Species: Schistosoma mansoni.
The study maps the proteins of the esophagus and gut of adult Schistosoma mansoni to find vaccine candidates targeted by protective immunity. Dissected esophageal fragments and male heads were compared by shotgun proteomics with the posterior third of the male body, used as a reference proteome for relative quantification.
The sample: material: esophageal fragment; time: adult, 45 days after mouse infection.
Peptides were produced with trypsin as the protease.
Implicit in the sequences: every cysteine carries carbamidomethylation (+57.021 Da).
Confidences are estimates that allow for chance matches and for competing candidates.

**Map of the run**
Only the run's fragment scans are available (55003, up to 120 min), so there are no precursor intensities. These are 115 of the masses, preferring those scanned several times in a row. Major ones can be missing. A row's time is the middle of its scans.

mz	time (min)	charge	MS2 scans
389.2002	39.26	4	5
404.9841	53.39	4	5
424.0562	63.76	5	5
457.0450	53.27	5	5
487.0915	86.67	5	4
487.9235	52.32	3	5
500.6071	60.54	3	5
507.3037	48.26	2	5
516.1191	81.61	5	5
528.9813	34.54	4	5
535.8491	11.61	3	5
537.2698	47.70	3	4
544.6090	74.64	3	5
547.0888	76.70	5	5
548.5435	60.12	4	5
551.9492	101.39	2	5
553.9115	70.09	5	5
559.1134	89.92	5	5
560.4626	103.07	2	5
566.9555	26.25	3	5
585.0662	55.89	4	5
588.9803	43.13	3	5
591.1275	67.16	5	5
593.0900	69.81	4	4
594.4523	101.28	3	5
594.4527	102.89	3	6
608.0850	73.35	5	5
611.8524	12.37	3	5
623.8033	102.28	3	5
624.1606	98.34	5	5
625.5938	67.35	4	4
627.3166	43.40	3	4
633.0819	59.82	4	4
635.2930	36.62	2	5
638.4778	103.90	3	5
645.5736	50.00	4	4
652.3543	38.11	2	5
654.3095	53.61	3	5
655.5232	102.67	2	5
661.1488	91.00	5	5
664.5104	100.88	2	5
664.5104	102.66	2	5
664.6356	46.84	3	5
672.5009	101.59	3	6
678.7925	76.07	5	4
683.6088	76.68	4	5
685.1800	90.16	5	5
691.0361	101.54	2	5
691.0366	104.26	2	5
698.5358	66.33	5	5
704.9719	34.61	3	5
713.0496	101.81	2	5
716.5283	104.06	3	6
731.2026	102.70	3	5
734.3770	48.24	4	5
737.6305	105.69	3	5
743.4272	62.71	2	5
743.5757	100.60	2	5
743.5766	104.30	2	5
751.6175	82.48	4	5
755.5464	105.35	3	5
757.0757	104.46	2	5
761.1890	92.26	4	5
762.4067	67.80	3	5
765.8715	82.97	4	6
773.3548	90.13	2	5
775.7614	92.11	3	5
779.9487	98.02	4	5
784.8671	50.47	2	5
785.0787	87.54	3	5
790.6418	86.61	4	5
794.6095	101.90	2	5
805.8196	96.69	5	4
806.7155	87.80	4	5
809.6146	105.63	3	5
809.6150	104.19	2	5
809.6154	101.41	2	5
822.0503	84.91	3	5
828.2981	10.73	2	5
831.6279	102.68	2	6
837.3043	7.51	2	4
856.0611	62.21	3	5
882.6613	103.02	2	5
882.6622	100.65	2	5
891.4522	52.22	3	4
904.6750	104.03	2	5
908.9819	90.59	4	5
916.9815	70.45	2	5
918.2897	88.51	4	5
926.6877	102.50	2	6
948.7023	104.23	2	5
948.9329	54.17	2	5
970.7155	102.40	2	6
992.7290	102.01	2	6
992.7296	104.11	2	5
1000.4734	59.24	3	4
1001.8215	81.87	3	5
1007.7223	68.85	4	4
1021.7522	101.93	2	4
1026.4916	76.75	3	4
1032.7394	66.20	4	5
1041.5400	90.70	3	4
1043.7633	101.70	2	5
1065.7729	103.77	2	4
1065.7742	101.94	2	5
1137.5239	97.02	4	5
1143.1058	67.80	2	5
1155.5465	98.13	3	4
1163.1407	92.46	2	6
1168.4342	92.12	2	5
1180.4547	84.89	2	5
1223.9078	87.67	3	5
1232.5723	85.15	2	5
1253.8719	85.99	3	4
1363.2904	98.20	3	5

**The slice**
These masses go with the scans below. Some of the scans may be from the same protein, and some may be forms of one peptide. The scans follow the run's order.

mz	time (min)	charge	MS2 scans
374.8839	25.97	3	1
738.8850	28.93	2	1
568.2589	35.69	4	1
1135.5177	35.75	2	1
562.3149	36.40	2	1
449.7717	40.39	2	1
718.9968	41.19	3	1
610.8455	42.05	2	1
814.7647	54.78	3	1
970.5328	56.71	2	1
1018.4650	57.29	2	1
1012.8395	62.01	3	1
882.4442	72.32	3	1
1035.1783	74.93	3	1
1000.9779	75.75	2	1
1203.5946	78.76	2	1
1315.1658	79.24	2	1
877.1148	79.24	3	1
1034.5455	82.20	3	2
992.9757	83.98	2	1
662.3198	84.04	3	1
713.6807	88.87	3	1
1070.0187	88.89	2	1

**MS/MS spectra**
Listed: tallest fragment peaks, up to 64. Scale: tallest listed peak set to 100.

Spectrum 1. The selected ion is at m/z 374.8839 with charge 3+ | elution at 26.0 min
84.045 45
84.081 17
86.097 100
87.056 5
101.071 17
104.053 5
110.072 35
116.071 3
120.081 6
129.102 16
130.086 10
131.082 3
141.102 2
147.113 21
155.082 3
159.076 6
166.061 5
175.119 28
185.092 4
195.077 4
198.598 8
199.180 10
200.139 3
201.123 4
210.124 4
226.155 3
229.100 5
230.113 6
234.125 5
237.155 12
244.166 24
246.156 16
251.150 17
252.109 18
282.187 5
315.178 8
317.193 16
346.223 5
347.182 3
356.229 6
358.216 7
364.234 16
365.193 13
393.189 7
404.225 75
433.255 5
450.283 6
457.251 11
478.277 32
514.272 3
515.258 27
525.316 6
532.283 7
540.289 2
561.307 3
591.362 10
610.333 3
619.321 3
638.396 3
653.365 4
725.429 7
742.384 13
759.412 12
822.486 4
Matched peaks: y1 = 175.119, y2 = 246.156, y3 = 317.193, y4 = 404.225, y5 = 532.283, y7 = 759.412, b3 = 364.234, b4 = 478.277, b5 = 591.362, y5-H2O = 514.272, y5-NH3 = 515.258, y7-NH3 = 742.384, b3-H2O = 346.223, a2 = 199.180, a4 = 450.283, internal SA-CO = 131.082, internal SA = 159.076, internal SAA = 230.113, internal IH = 251.150, internal HN = 252.109, internal IHN = 365.193, imm. Q-NH3 = 84.045, imm. L/I = 86.097, imm. N = 87.056, imm. Q = 101.071, imm. H = 110.072
Proposed peptides: {"LIHNLQSAAR": 0.95}

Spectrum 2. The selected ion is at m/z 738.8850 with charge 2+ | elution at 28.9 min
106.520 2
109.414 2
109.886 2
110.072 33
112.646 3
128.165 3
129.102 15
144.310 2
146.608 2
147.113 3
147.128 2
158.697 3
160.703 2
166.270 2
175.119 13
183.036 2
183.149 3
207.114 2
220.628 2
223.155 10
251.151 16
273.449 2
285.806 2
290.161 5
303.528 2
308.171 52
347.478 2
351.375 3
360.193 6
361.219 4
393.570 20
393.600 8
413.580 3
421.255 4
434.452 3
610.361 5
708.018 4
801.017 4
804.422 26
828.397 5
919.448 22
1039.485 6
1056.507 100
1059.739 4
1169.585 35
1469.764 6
Matched peaks: y1 = 175.119, y3 = 361.219, y7 = 804.422, y8 = 919.448, y9 = 1056.507, y10 = 1169.585, b3 = 308.171, b4 = 421.255, y9-NH3 = 1039.485, b3-H2O = 290.161, internal HL-CO = 223.155, internal HL = 251.151, imm. H = 110.072
Proposed peptides: {"AVHLHDSLNESVR": 0.99}

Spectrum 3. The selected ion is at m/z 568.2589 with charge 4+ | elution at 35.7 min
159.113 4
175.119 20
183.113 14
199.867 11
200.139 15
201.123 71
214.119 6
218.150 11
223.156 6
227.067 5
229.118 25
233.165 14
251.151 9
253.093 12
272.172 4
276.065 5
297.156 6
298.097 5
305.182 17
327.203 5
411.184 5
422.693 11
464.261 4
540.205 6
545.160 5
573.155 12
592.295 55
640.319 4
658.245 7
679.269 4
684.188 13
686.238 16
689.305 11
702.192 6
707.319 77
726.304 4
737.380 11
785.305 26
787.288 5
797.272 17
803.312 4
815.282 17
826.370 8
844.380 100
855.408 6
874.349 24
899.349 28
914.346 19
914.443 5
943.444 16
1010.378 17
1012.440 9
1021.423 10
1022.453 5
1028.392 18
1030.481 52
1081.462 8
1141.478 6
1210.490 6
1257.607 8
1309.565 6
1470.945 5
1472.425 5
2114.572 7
Matched peaks: y2 = 218.150, y3 = 305.182, y6 = 592.295, y7 = 707.319, y8 = 844.380, y8 2+ = 422.693, y9 = 943.444, y10 = 1030.481, y12 = 1257.607, b2 = 229.118, b7 = 914.346, y2-H2O = 200.139, y7-H2O = 689.305, y8-H2O = 826.370, b11-H2O = 1309.565, a2 = 201.123, internal VN = 214.119, internal HL-CO = 223.156, internal HL = 251.151, internal HD = 253.093, internal DC = 276.065, internal CH = 298.097, internal LVN = 327.203, internal CHL = 411.184, internal HLVN = 464.261, internal DCCH = 573.155
Proposed peptides: {"VEDCCHLVNISVHDGTESAK": 0.99}

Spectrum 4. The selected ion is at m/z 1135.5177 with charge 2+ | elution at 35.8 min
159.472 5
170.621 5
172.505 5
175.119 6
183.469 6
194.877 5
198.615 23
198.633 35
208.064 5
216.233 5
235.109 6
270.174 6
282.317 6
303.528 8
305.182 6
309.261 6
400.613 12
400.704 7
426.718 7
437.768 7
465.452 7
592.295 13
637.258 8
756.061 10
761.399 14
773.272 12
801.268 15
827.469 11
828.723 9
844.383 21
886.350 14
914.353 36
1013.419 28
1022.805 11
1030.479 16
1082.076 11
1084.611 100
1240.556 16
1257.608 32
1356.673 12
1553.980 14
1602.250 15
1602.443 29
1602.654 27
The same neutral mass as scan 3, in a different charge state and at about the same time. Recurring here: that scan's b7, y3, y6, y8, y10 and y12.
Matched peaks: y3 = 305.182, y6 = 592.295, y8 = 844.383, y10 = 1030.479, y12 = 1257.608, y13 = 1356.673, b6 = 801.268, b7 = 914.353, b8 = 1013.419, b10 = 1240.556, a6 = 773.272, a7 = 886.350
Proposed peptides: {"VEDCCHLVNISVHDGTESAK": 0.90}

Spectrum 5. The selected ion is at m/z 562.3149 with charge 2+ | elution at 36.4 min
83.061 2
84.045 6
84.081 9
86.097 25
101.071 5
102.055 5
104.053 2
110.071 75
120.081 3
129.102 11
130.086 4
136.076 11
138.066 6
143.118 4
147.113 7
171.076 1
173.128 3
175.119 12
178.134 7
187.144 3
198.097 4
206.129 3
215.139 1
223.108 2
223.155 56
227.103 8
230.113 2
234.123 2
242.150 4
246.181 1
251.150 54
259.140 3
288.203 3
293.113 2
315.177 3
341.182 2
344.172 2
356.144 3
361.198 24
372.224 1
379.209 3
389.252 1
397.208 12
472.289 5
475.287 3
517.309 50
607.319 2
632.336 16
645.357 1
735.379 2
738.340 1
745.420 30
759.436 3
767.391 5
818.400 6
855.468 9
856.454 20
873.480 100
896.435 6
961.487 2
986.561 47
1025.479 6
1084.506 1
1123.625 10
Matched peaks: y1 = 175.119, y3 = 389.252, y5 = 517.309, y6 = 632.336, y7 = 745.420, y8 = 873.480, y9 = 986.561, b2 = 251.150, b3 = 379.209, b5 = 607.319, b7 = 735.379, y2-NH3 = 259.140, y3-NH3 = 372.224, y8-H2O = 855.468, y8-NH3 = 856.454, b3-H2O = 361.198, a2 = 223.155, p = 1123.625, internal LT-CO = 187.144, internal LT = 215.139, internal LQ = 242.150, imm. Q-NH3 = 84.045, imm. L/I = 86.097, imm. Q = 101.071, imm. H = 110.071
Proposed peptides: {"HLQLDGALTR": 0.99}

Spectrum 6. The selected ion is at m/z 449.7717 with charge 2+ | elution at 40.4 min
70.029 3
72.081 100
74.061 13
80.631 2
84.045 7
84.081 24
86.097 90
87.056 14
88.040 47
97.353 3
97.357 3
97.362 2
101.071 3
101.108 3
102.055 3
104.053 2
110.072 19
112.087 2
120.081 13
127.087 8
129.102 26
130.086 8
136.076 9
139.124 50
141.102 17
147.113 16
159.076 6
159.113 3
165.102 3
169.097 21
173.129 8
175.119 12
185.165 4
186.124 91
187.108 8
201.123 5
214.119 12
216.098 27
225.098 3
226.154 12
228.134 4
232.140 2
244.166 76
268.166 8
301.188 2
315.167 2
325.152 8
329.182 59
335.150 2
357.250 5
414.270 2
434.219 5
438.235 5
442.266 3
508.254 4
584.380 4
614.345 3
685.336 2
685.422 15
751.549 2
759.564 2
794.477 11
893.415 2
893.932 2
Matched peaks: y1 = 147.113, y2 = 244.166, y3 = 357.250, y5 = 584.380, y6 = 685.422, b2 = 214.119, b3 = 315.167, y1-H2O = 129.102, y1-NH3 = 130.086, y2-H2O = 226.154, a1 = 87.056, a2 = 186.124, internal VT-CO = 173.129, internal VT = 201.123, internal TN = 216.098, internal NL = 228.134, internal TNL = 329.182, internal TNLI = 442.266, imm. V = 72.081, imm. T = 74.061, imm. K-NH3 = 84.081, imm. L/I = 86.097, imm. K = 101.108
Proposed peptides: {"NVTNLIPK": 0.99}

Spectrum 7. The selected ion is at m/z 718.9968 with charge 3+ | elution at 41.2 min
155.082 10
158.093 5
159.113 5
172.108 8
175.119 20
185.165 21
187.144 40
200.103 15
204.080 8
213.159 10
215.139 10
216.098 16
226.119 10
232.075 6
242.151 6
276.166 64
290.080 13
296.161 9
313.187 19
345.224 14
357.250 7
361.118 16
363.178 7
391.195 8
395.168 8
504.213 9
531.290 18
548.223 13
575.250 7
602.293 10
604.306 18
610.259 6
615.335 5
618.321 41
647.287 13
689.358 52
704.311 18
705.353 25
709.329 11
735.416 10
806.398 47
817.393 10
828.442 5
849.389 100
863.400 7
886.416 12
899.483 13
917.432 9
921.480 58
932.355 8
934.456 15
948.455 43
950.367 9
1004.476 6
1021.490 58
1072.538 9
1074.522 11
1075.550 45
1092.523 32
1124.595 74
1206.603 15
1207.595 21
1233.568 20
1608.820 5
Matched peaks: y1 = 175.119, y2 = 276.166, y3 = 391.195, y5 = 604.306, y6 = 705.353, y7 = 806.398, y8 = 934.456, y9 = 1021.490, y10 = 1092.523, b2 = 215.139, b4 = 504.213, b5 = 575.250, b8 = 950.367, y1-NH3 = 158.093, y8-NH3 = 917.432, y10-H2O = 1074.522, b8-H2O = 932.355, a2 = 187.144, internal QLA = 313.187, internal CEA = 361.118
Proposed peptides: {"TLCEACSQLASQTTNVDTR": 0.99}

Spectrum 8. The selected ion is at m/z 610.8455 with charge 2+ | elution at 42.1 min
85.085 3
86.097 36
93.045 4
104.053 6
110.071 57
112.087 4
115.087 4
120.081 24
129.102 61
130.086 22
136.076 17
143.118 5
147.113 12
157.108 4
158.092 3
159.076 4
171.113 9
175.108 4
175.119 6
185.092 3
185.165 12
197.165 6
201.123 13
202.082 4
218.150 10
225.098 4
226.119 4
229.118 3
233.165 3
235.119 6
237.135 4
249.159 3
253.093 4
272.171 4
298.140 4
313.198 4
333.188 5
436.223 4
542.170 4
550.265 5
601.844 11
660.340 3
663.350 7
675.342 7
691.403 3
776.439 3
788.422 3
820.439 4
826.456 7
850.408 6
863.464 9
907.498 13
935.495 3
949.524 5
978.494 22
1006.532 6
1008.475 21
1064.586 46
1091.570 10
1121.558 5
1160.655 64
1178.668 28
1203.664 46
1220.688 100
Matched peaks: y1 = 147.113, y2 = 218.150, y4 = 436.223, y5 = 550.265, y6 = 663.350, y7 = 776.439, y8 = 863.464, y9 = 978.494, y10 = 1091.570, y1-H2O = 129.102, y1-NH3 = 130.086, y2-NH3 = 201.123, imm. L/I = 86.097, imm. M = 104.053
Proposed peptides: {"KLDSIINSMAK via the M+1 peak": 0.90}

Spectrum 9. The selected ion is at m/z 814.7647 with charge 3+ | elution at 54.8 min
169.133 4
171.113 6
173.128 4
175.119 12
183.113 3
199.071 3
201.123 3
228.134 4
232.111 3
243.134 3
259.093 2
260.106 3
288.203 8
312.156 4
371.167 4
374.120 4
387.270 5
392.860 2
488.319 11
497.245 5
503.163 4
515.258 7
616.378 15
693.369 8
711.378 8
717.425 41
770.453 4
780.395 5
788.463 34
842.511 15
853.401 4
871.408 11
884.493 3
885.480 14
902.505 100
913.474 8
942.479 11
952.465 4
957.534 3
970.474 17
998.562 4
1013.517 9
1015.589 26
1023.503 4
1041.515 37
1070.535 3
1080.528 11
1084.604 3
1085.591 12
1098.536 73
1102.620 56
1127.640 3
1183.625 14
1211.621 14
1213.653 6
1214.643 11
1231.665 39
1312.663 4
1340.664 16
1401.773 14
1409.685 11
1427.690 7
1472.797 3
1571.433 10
Matched peaks: y1 = 175.119, y2 = 288.203, y3 = 387.270, y4 = 488.319, y5 = 616.378, y6 = 717.425, y7 = 788.463, y8 = 902.505, y9 = 1015.589, y10 = 1102.620, y11 = 1231.665, y13 = 1401.773, y14 = 1472.797, b4 = 515.258, b6 = 711.378, b7 = 871.408, b8 = 970.474, b9 = 1041.515, b10 = 1098.536, b11 = 1211.621, b12 = 1340.664, b13 = 1427.690, y7-H2O = 770.453, y8-H2O = 884.493, y8-NH3 = 885.480, y9-NH3 = 998.562, y10-H2O = 1084.604, y10-NH3 = 1085.591, y11-H2O = 1213.653, y11-NH3 = 1214.643, b4-H2O = 497.245, b6-H2O = 693.369, b7-H2O = 853.401, b8-H2O = 952.465, b9-H2O = 1023.503, b10-H2O = 1080.528, b13-H2O = 1409.685, a8 = 942.479, a9 = 1013.517, a10 = 1070.535, a11 = 1183.625, a12 = 1312.663, internal VA = 171.113, internal SL-CO = 173.128, internal SL-H2O = 183.113, internal SL = 201.123, internal LN = 228.134, internal VC-CO = 232.111, internal LE = 243.134, internal VC = 260.106
Proposed peptides: {"ETQRPVCVAGLESLNATQTVLR": 0.99}

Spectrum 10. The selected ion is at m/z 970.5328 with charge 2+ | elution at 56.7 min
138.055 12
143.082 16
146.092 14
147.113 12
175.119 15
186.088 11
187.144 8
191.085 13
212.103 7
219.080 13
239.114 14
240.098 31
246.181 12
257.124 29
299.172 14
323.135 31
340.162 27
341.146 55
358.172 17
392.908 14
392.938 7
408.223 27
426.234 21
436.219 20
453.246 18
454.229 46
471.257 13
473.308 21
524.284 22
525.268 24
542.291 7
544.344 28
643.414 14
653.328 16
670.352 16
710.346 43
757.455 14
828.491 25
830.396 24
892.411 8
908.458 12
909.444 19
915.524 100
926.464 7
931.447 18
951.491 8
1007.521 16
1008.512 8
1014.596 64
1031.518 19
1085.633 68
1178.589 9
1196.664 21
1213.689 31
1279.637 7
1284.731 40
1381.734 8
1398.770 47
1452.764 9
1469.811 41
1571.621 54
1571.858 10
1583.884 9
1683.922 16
Matched peaks: y1 = 147.113, y2 = 246.181, y4 = 473.308, y5 = 544.344, y6 = 643.414, y7 = 757.455, y8 = 828.491, y9 = 915.524, y10 = 1014.596, y11 = 1085.633, y12 = 1213.689, y13 = 1284.731, y14 = 1398.770, y15 = 1469.811, y17 = 1683.922, b2 = 257.124, b3 = 358.172, b4 = 471.257, b5 = 542.291, b9 = 926.464, y12-NH3 = 1196.664, y14-NH3 = 1381.734, y15-NH3 = 1452.764, b2-H2O = 239.114, b2-NH3 = 240.098, b3-H2O = 340.162, b3-NH3 = 341.146, b4-H2O = 453.246, b4-NH3 = 454.229, b5-H2O = 524.284, b5-NH3 = 525.268, b7-NH3 = 710.346, b9-H2O = 908.458, b9-NH3 = 909.444, b10-H2O = 1007.521, b10-NH3 = 1008.512, b13-H2O = 1279.637, internal AN = 186.088, internal LAN = 299.172
Proposed peptides: {"QQTLANAQAVSANVANLVK": 0.99}

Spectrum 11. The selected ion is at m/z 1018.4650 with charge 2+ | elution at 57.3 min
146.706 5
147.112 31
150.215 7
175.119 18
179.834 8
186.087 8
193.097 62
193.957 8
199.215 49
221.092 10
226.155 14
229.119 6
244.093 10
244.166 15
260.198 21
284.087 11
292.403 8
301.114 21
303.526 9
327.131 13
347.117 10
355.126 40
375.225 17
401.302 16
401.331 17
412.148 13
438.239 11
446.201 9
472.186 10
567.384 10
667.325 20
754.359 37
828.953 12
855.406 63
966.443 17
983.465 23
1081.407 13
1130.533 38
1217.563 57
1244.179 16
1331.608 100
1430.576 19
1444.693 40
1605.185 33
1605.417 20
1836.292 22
Matched peaks: y1 = 147.112, y2 = 260.198, y3 = 375.225, y5 = 667.325, y6 = 754.359, y7 = 855.406, y8 = 983.465, y9 = 1130.533, y10 = 1217.563, y11 = 1331.608, y12 = 1444.693, b2 = 221.092, y8-NH3 = 966.443, a2 = 193.097, internal QG = 186.087, internal DL = 229.119, internal GDA = 244.093, internal QGD = 301.114
Proposed peptides: {"GYQGDALNSFQTSYEDLK": 0.99}

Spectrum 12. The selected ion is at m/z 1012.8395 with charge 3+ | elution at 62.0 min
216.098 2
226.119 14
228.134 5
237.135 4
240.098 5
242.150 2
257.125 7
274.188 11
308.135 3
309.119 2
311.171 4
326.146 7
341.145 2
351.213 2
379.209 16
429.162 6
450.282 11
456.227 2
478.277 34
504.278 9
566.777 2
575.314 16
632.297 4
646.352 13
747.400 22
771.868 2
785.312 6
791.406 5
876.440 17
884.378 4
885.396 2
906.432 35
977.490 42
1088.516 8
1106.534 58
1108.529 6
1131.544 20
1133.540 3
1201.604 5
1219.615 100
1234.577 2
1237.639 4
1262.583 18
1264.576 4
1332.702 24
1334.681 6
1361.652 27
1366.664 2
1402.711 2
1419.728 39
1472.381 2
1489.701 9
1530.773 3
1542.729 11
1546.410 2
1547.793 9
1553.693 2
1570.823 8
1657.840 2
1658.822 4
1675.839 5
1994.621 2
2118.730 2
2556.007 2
Matched peaks: y2 = 274.188, y4 = 504.278, y5 = 575.314, y6 = 646.352, y7 = 747.400, y8 = 876.440, y9 = 977.490, y10 = 1106.534, y11 = 1219.615, y12 = 1332.702, y13 = 1419.728, y14 = 1547.793, y15 = 1675.839, b3 = 242.150, b4 = 379.209, b5 = 478.277, b8 = 791.406, b9 = 906.432, b11 = 1131.544, b12 = 1262.583, b13 = 1361.652, b14 = 1489.701, y10-H2O = 1088.516, y11-H2O = 1201.604, y13-NH3 = 1402.711, y14-NH3 = 1530.773, y15-H2O = 1657.840, y15-NH3 = 1658.822, a4 = 351.213, a5 = 450.282, internal QS = 216.098, internal PQ = 226.119, internal VQ = 228.134, internal VH = 237.135, internal QQ = 257.125, internal DPQ = 341.145, internal PSED = 429.162, internal PQMV = 456.227
Proposed peptides: {"AAVHVPSEDPQMVQQSIIETETAATEVR": 0.99}

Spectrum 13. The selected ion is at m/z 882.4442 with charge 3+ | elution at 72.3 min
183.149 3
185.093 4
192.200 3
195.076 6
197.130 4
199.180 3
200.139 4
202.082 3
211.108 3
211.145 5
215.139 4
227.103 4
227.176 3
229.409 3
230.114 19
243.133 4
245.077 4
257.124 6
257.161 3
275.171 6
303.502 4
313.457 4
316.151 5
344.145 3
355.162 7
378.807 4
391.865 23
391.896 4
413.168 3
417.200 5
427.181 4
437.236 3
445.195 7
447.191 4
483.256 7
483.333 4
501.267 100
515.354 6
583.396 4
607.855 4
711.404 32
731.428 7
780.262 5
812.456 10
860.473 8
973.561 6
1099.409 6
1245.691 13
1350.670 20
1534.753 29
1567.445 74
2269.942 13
Matched peaks: y2 = 275.171, y4 = 501.267, y6 = 711.404, y7 = 812.456, b3 = 316.151, b4 = 445.195, y2-H2O = 257.161, y4-H2O = 483.256, b4-H2O = 427.181, a4 = 417.200, internal DEV = 344.145, internal PEQ = 355.162
Proposed peptides: {"LSDEVAEIETSLM(ox)QGTLTPIPEQK": 0.90}

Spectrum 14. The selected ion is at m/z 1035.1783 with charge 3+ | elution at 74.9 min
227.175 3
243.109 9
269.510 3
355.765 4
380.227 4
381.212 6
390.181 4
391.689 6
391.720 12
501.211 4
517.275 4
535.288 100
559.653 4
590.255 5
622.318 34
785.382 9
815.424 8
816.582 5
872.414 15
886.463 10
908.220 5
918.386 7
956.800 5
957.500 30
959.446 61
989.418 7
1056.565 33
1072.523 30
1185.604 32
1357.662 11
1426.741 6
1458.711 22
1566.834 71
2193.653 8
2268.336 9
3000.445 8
Matched peaks: y3 = 381.212, y5 = 535.288, y6 = 622.318, y7 = 785.382, y8 = 872.414, y9 = 959.446, y10 = 1072.523, y13 = 1357.662, y14 = 1458.711, b7 = 815.424, b8 = 886.463, b9 = 957.500, b10 = 1056.565, b11 = 1185.604, y5-H2O = 517.275, internal LL = 227.175, internal NQ = 243.109
Proposed peptides: {"KQTDLTQAAVEFNQATGDLLSSYSPGSFK": 0.99}

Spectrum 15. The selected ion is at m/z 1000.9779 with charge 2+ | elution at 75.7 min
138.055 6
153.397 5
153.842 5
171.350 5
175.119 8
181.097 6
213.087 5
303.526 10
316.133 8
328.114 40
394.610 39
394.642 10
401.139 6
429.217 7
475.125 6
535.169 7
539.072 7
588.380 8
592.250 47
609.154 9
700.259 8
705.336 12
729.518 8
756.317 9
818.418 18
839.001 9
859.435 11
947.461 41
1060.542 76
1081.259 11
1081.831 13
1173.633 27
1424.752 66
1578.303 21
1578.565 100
Matched peaks: y1 = 175.119, y5 = 592.250, y6 = 705.336, y7 = 818.418, y8 = 947.461, y9 = 1060.542, y10 = 1173.633, y13-CH4SO = 1424.752, internal PM(ox)A = 316.133, internal PDD = 328.114, internal PM(ox)AL = 429.217
Proposed peptides: {"ANPDDPM(ox)ALLELIGACER": 0.90}

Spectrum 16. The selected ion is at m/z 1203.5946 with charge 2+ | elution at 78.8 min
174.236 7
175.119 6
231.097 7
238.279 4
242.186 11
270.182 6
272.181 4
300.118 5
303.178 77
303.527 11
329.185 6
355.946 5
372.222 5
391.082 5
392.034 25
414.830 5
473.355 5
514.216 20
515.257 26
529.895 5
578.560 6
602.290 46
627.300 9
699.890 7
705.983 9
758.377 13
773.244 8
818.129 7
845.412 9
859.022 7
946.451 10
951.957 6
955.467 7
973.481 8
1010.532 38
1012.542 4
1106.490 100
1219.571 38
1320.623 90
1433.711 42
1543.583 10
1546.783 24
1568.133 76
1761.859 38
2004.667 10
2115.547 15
Matched peaks: y1 = 175.119, y2 = 303.178, y4 = 515.257, y5 = 602.290, y7 = 758.377, y8 = 845.412, y9 = 946.451, y10 = 1106.490, y11 = 1219.571, y12 = 1320.623, y13 = 1433.711, y14 = 1546.783, b9 = 973.481, b5-H2O = 514.216, b6-H2O = 627.300, b9-H2O = 955.467, internal TE = 231.097, internal SPD = 300.118
Proposed peptides: {"DVTESISQLLTICTSGVSPDQR": 0.99}

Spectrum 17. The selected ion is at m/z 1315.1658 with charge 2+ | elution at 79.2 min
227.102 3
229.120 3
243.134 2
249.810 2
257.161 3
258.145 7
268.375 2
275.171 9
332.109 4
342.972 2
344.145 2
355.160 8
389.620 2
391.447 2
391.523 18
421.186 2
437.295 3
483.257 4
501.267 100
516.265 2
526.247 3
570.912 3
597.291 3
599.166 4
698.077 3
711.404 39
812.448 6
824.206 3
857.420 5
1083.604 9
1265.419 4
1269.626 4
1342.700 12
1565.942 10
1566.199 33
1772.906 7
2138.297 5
Relative to scan 13, the neutral mass is about 15.99 Da lighter. Recurring here: scan 13's y2, y4, y6 and y7.
Matched peaks: y2 = 275.171, y4 = 501.267, y6 = 711.404, y7 = 812.448, y10 = 1083.604, y12 = 1342.700, y16 = 1772.906, b8 = 857.420, y2-H2O = 257.161, y2-NH3 = 258.145, y4-H2O = 483.257, b5-H2O = 526.247, b6-H2O = 597.291, b12-H2O = 1269.626, internal PE = 227.102, internal EV = 229.120, internal EI = 243.134, internal SDE = 332.109, internal DEV = 344.145, internal PEQ = 355.160
Proposed peptides: {"LSDEVAEIETSLMQGTLTPIPEQK": 0.90}

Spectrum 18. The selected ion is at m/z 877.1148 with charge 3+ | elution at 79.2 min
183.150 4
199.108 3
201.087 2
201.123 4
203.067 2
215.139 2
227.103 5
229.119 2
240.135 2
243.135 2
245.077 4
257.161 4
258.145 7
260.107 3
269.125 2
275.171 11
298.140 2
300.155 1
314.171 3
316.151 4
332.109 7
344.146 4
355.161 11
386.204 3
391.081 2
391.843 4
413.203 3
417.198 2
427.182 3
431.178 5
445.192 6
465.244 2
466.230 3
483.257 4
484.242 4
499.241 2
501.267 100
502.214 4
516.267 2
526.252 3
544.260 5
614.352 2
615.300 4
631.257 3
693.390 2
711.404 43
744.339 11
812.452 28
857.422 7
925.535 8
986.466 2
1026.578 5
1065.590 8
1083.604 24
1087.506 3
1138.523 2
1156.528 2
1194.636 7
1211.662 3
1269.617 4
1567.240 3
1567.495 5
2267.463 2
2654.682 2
The same neutral mass as scan 17, in a different charge state and at about the same time. The peaks in common include that scan's b8, y2, y4, y6, y7 and y10.
Matched peaks: y2 = 275.171, y4 = 501.267, y5 = 614.352, y6 = 711.404, y7 = 812.452, y8 = 925.535, y9 = 1026.578, y10 = 1083.604, y11 = 1211.662, b2 = 201.123, b3 = 316.151, b4 = 445.192, b5 = 544.260, b6 = 615.300, b7 = 744.339, b8 = 857.422, b9 = 986.466, b10 = 1087.506, y2-H2O = 257.161, y2-NH3 = 258.145, y3-H2O = 386.204, y4-H2O = 483.257, y4-NH3 = 484.242, y6-H2O = 693.390, y10-H2O = 1065.590, y11-NH3 = 1194.636, b3-H2O = 298.140, b4-H2O = 427.182, b5-H2O = 526.252, b11-H2O = 1156.528, b12-H2O = 1269.617, a4 = 417.198, a5 = 516.267, internal TP = 199.108, internal AE = 201.087, internal SD = 203.067, internal TL = 215.139, internal PE = 227.103, internal EV = 229.119, internal EI = 243.135, internal DE = 245.077, internal MQ = 260.107, internal EVA = 300.155, internal AEI = 314.171, internal SDE = 332.109, internal DEV = 344.146, internal PEQ = 355.161, internal SDEV = 431.178
Proposed peptides: {"LSDEVAEIETSLMQGTLTPIPEQK": 0.99}

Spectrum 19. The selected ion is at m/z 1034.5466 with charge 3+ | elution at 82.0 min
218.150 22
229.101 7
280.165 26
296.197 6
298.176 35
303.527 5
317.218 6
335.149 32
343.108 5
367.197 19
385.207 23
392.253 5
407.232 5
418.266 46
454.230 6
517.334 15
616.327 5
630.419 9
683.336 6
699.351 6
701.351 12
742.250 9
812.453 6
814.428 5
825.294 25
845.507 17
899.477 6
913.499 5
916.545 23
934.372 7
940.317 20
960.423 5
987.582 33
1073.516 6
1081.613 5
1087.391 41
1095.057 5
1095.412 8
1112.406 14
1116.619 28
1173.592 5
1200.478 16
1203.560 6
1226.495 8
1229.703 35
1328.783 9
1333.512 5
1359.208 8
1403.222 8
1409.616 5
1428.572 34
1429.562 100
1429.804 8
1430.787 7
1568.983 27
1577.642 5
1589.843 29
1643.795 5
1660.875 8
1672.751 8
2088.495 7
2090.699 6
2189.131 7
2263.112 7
Matched peaks: y2 = 218.150, y3 = 317.218, y4 = 418.266, y5 = 517.334, y6 = 630.419, y8 = 845.507, y9 = 916.545, y10 = 987.582, y11 = 1116.619, y12 = 1229.703, y13 = 1328.783, y15 = 1589.843, y16 = 1660.875, y17 2+ = 899.477, y20 = 2189.131, y20 2+ = 1095.057, y25 2+ = 1359.208, b3 = 298.176, b4 = 385.207, b7 = 701.351, b8 = 814.428, b9 = 913.499, b3-H2O = 280.165, b4-H2O = 367.197, b5-H2O = 454.230, b7-H2O = 683.336
Proposed peptides: {"SPLSSTQLVYLDHACTVLEAASQLVTVAK": 0.99}
Likely also present: EACEDHPLCIISVFPMLFDCQSDCR (3+), giving y2 = 335.149, b6 = 742.250, y6 = 825.294, y7 = 940.317, y8 = 1087.391, b9 = 1112.406, y9 = 1200.478, y11 = 1428.572

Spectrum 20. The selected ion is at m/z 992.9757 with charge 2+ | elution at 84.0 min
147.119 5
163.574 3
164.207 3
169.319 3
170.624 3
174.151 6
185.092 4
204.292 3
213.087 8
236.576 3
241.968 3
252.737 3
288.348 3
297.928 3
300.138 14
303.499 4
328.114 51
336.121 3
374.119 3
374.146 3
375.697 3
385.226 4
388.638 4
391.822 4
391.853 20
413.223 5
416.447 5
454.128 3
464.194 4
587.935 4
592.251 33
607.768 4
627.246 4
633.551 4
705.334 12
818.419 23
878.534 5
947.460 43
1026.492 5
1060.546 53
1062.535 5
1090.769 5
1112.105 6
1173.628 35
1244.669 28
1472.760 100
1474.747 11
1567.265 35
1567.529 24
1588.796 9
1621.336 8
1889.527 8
Against scan 15, this peptide measures about 16.00 Da lighter. Recurring here: that scan's y5, y6, y7, y8, y9 and y10.
Matched peaks: y3 = 464.194, y5 = 592.251, y6 = 705.334, y7 = 818.419, y8 = 947.460, y9 = 1060.546, y10 = 1173.628, y11 = 1244.669, y13 = 1472.760, internal PD-CO = 185.092, internal PD = 213.087, internal PMA = 300.138, internal PDD = 328.114, internal PMAL = 413.223, internal PDDPMA = 627.246
Proposed peptides: {"ANPDDPMALLELIGACER": 0.99}

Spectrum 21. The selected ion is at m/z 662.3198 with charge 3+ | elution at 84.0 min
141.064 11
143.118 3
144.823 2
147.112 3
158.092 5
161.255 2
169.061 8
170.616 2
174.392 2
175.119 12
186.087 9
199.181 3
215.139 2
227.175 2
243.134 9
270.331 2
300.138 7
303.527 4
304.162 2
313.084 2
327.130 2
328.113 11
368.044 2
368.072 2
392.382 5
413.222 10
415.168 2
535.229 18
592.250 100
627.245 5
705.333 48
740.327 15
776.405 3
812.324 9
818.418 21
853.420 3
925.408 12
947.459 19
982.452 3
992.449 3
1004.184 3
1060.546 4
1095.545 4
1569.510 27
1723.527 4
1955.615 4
Same neutral mass as scan 20, in a different charge state and at about the same time. The peaks in common include scan 20's y5, y6, y7, y8 and y9.
Matched peaks: y1 = 175.119, y2 = 304.162, y4 = 535.229, y5 = 592.250, y6 = 705.333, y7 = 818.418, y8 = 947.459, y9 = 1060.546, b2 = 186.087, b8 = 812.324, b9 = 925.408, b2-NH3 = 169.061, a2 = 158.092, internal LL-CO = 199.181, internal LE-CO = 215.139, internal LL = 227.175, internal LE = 243.134, internal PMA = 300.138, internal NPD = 327.130, internal PDD = 328.113, internal PMAL = 413.222, internal PDDPMA = 627.245
Proposed peptides: {"ANPDDPMALLELIGACER": 0.99}

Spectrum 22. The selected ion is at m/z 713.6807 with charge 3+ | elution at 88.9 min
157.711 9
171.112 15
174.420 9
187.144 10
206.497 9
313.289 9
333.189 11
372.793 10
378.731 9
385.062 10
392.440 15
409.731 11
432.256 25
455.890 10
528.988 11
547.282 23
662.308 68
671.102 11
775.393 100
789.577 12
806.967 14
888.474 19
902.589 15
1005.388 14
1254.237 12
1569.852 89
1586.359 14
Matched peaks: y3 = 333.189, y4 = 432.256, y5 = 547.282, y6 = 662.308, y7 = 775.393, y8 = 888.474, b2 = 171.112
Proposed peptides: {"GLVDSCEEFLTILDDVASR": 0.90}

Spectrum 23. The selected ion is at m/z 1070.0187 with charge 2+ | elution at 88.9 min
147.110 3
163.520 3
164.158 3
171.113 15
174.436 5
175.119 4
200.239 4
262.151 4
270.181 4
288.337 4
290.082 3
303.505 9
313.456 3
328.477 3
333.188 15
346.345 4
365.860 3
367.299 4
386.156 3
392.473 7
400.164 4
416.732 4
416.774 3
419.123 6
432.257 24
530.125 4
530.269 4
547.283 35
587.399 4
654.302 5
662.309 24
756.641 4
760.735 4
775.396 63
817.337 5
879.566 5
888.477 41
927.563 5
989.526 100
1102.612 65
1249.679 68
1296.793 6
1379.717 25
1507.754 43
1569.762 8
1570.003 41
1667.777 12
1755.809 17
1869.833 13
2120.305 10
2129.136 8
The same neutral mass as scan 22, in a different charge state and at about the same time. The peaks in common include scan 22's b2, y3, y4, y5, y6, y7 and y8.
Matched peaks: y1 = 175.119, y2 = 262.151, y3 = 333.188, y4 = 432.257, y5 = 547.283, y6 = 662.309, y7 = 775.396, y8 = 888.477, y9 = 989.526, y10 = 1102.612, y11 = 1249.679, y13 = 1507.754, b2 = 171.113, b3 = 270.181, internal CE = 290.082, internal CEE = 419.123
Proposed peptides: {"GLVDSCEEFLTILDDVASR": 0.99}

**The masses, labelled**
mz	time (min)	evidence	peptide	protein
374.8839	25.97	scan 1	LIHNLQSAAR	Putative talin (G4V654)
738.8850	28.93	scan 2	AVHLHDSLNESVR	Putative talin (G4V654)
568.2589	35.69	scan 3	VEDCCHLVNISVHDGTESAK	Putative talin (G4V654)
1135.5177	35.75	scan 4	VEDCCHLVNISVHDGTESAK	Putative talin (G4V654)
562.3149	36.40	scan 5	HLQLDGALTR	Putative talin (G4V654)
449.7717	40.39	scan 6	NVTNLIPK	Putative talin (G4V654)
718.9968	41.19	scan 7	TLCEACSQLASQTTNVDTR	Putative talin (G4V654)
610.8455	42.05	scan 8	KLDSIINSMAK via the M+1 peak	Putative talin (G4V654)
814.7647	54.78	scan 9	ETQRPVCVAGLESLNATQTVLR	Putative talin (G4V654)
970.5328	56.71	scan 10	QQTLANAQAVSANVANLVK	Putative talin (G4V654)
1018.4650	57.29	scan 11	GYQGDALNSFQTSYEDLK	Putative talin (G4V654)
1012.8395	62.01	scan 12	AAVHVPSEDPQMVQQSIIETETAATEVR	Putative talin (G4V654)
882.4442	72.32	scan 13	LSDEVAEIETSLM(ox)QGTLTPIPEQK	Putative talin (G4V654)
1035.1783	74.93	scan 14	KQTDLTQAAVEFNQATGDLLSSYSPGSFK	Putative talin (G4V654)
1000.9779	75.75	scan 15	ANPDDPM(ox)ALLELIGACER	Putative talin (G4V654)
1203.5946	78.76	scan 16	DVTESISQLLTICTSGVSPDQR	Putative talin (G4V654)
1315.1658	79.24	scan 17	LSDEVAEIETSLMQGTLTPIPEQK	Putative talin (G4V654)
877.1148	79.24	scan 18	LSDEVAEIETSLMQGTLTPIPEQK	Putative talin (G4V654)
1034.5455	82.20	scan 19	SPLSSTQLVYLDHACTVLEAASQLVTVAK	Putative talin (G4V654)
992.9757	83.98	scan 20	ANPDDPMALLELIGACER	Putative talin (G4V654)
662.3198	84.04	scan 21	ANPDDPMALLELIGACER	Putative talin (G4V654)
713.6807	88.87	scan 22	GLVDSCEEFLTILDDVASR	Putative talin (G4V654)
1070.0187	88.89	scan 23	GLVDSCEEFLTILDDVASR	Putative talin (G4V654)

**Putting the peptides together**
- Scans 1, 2, 3, 4, 5, 6, 7, 8, 9, 10, 11, 12, 13, 14, 15, 16, 17, 18, 19, 20, 21, 22 and 23: 17 peptides of Putative talin (G4V654). These scans cover residues 903-930, 947-964, 1066-1075, 1108-1115, 1125-1142, 1197-1206, 1210-1264, 1427-1455, 1536-1557, 1715-1733, 1772-1790, 1814-1835, 1975-2003 and 2011-2042 of its 2917 residues.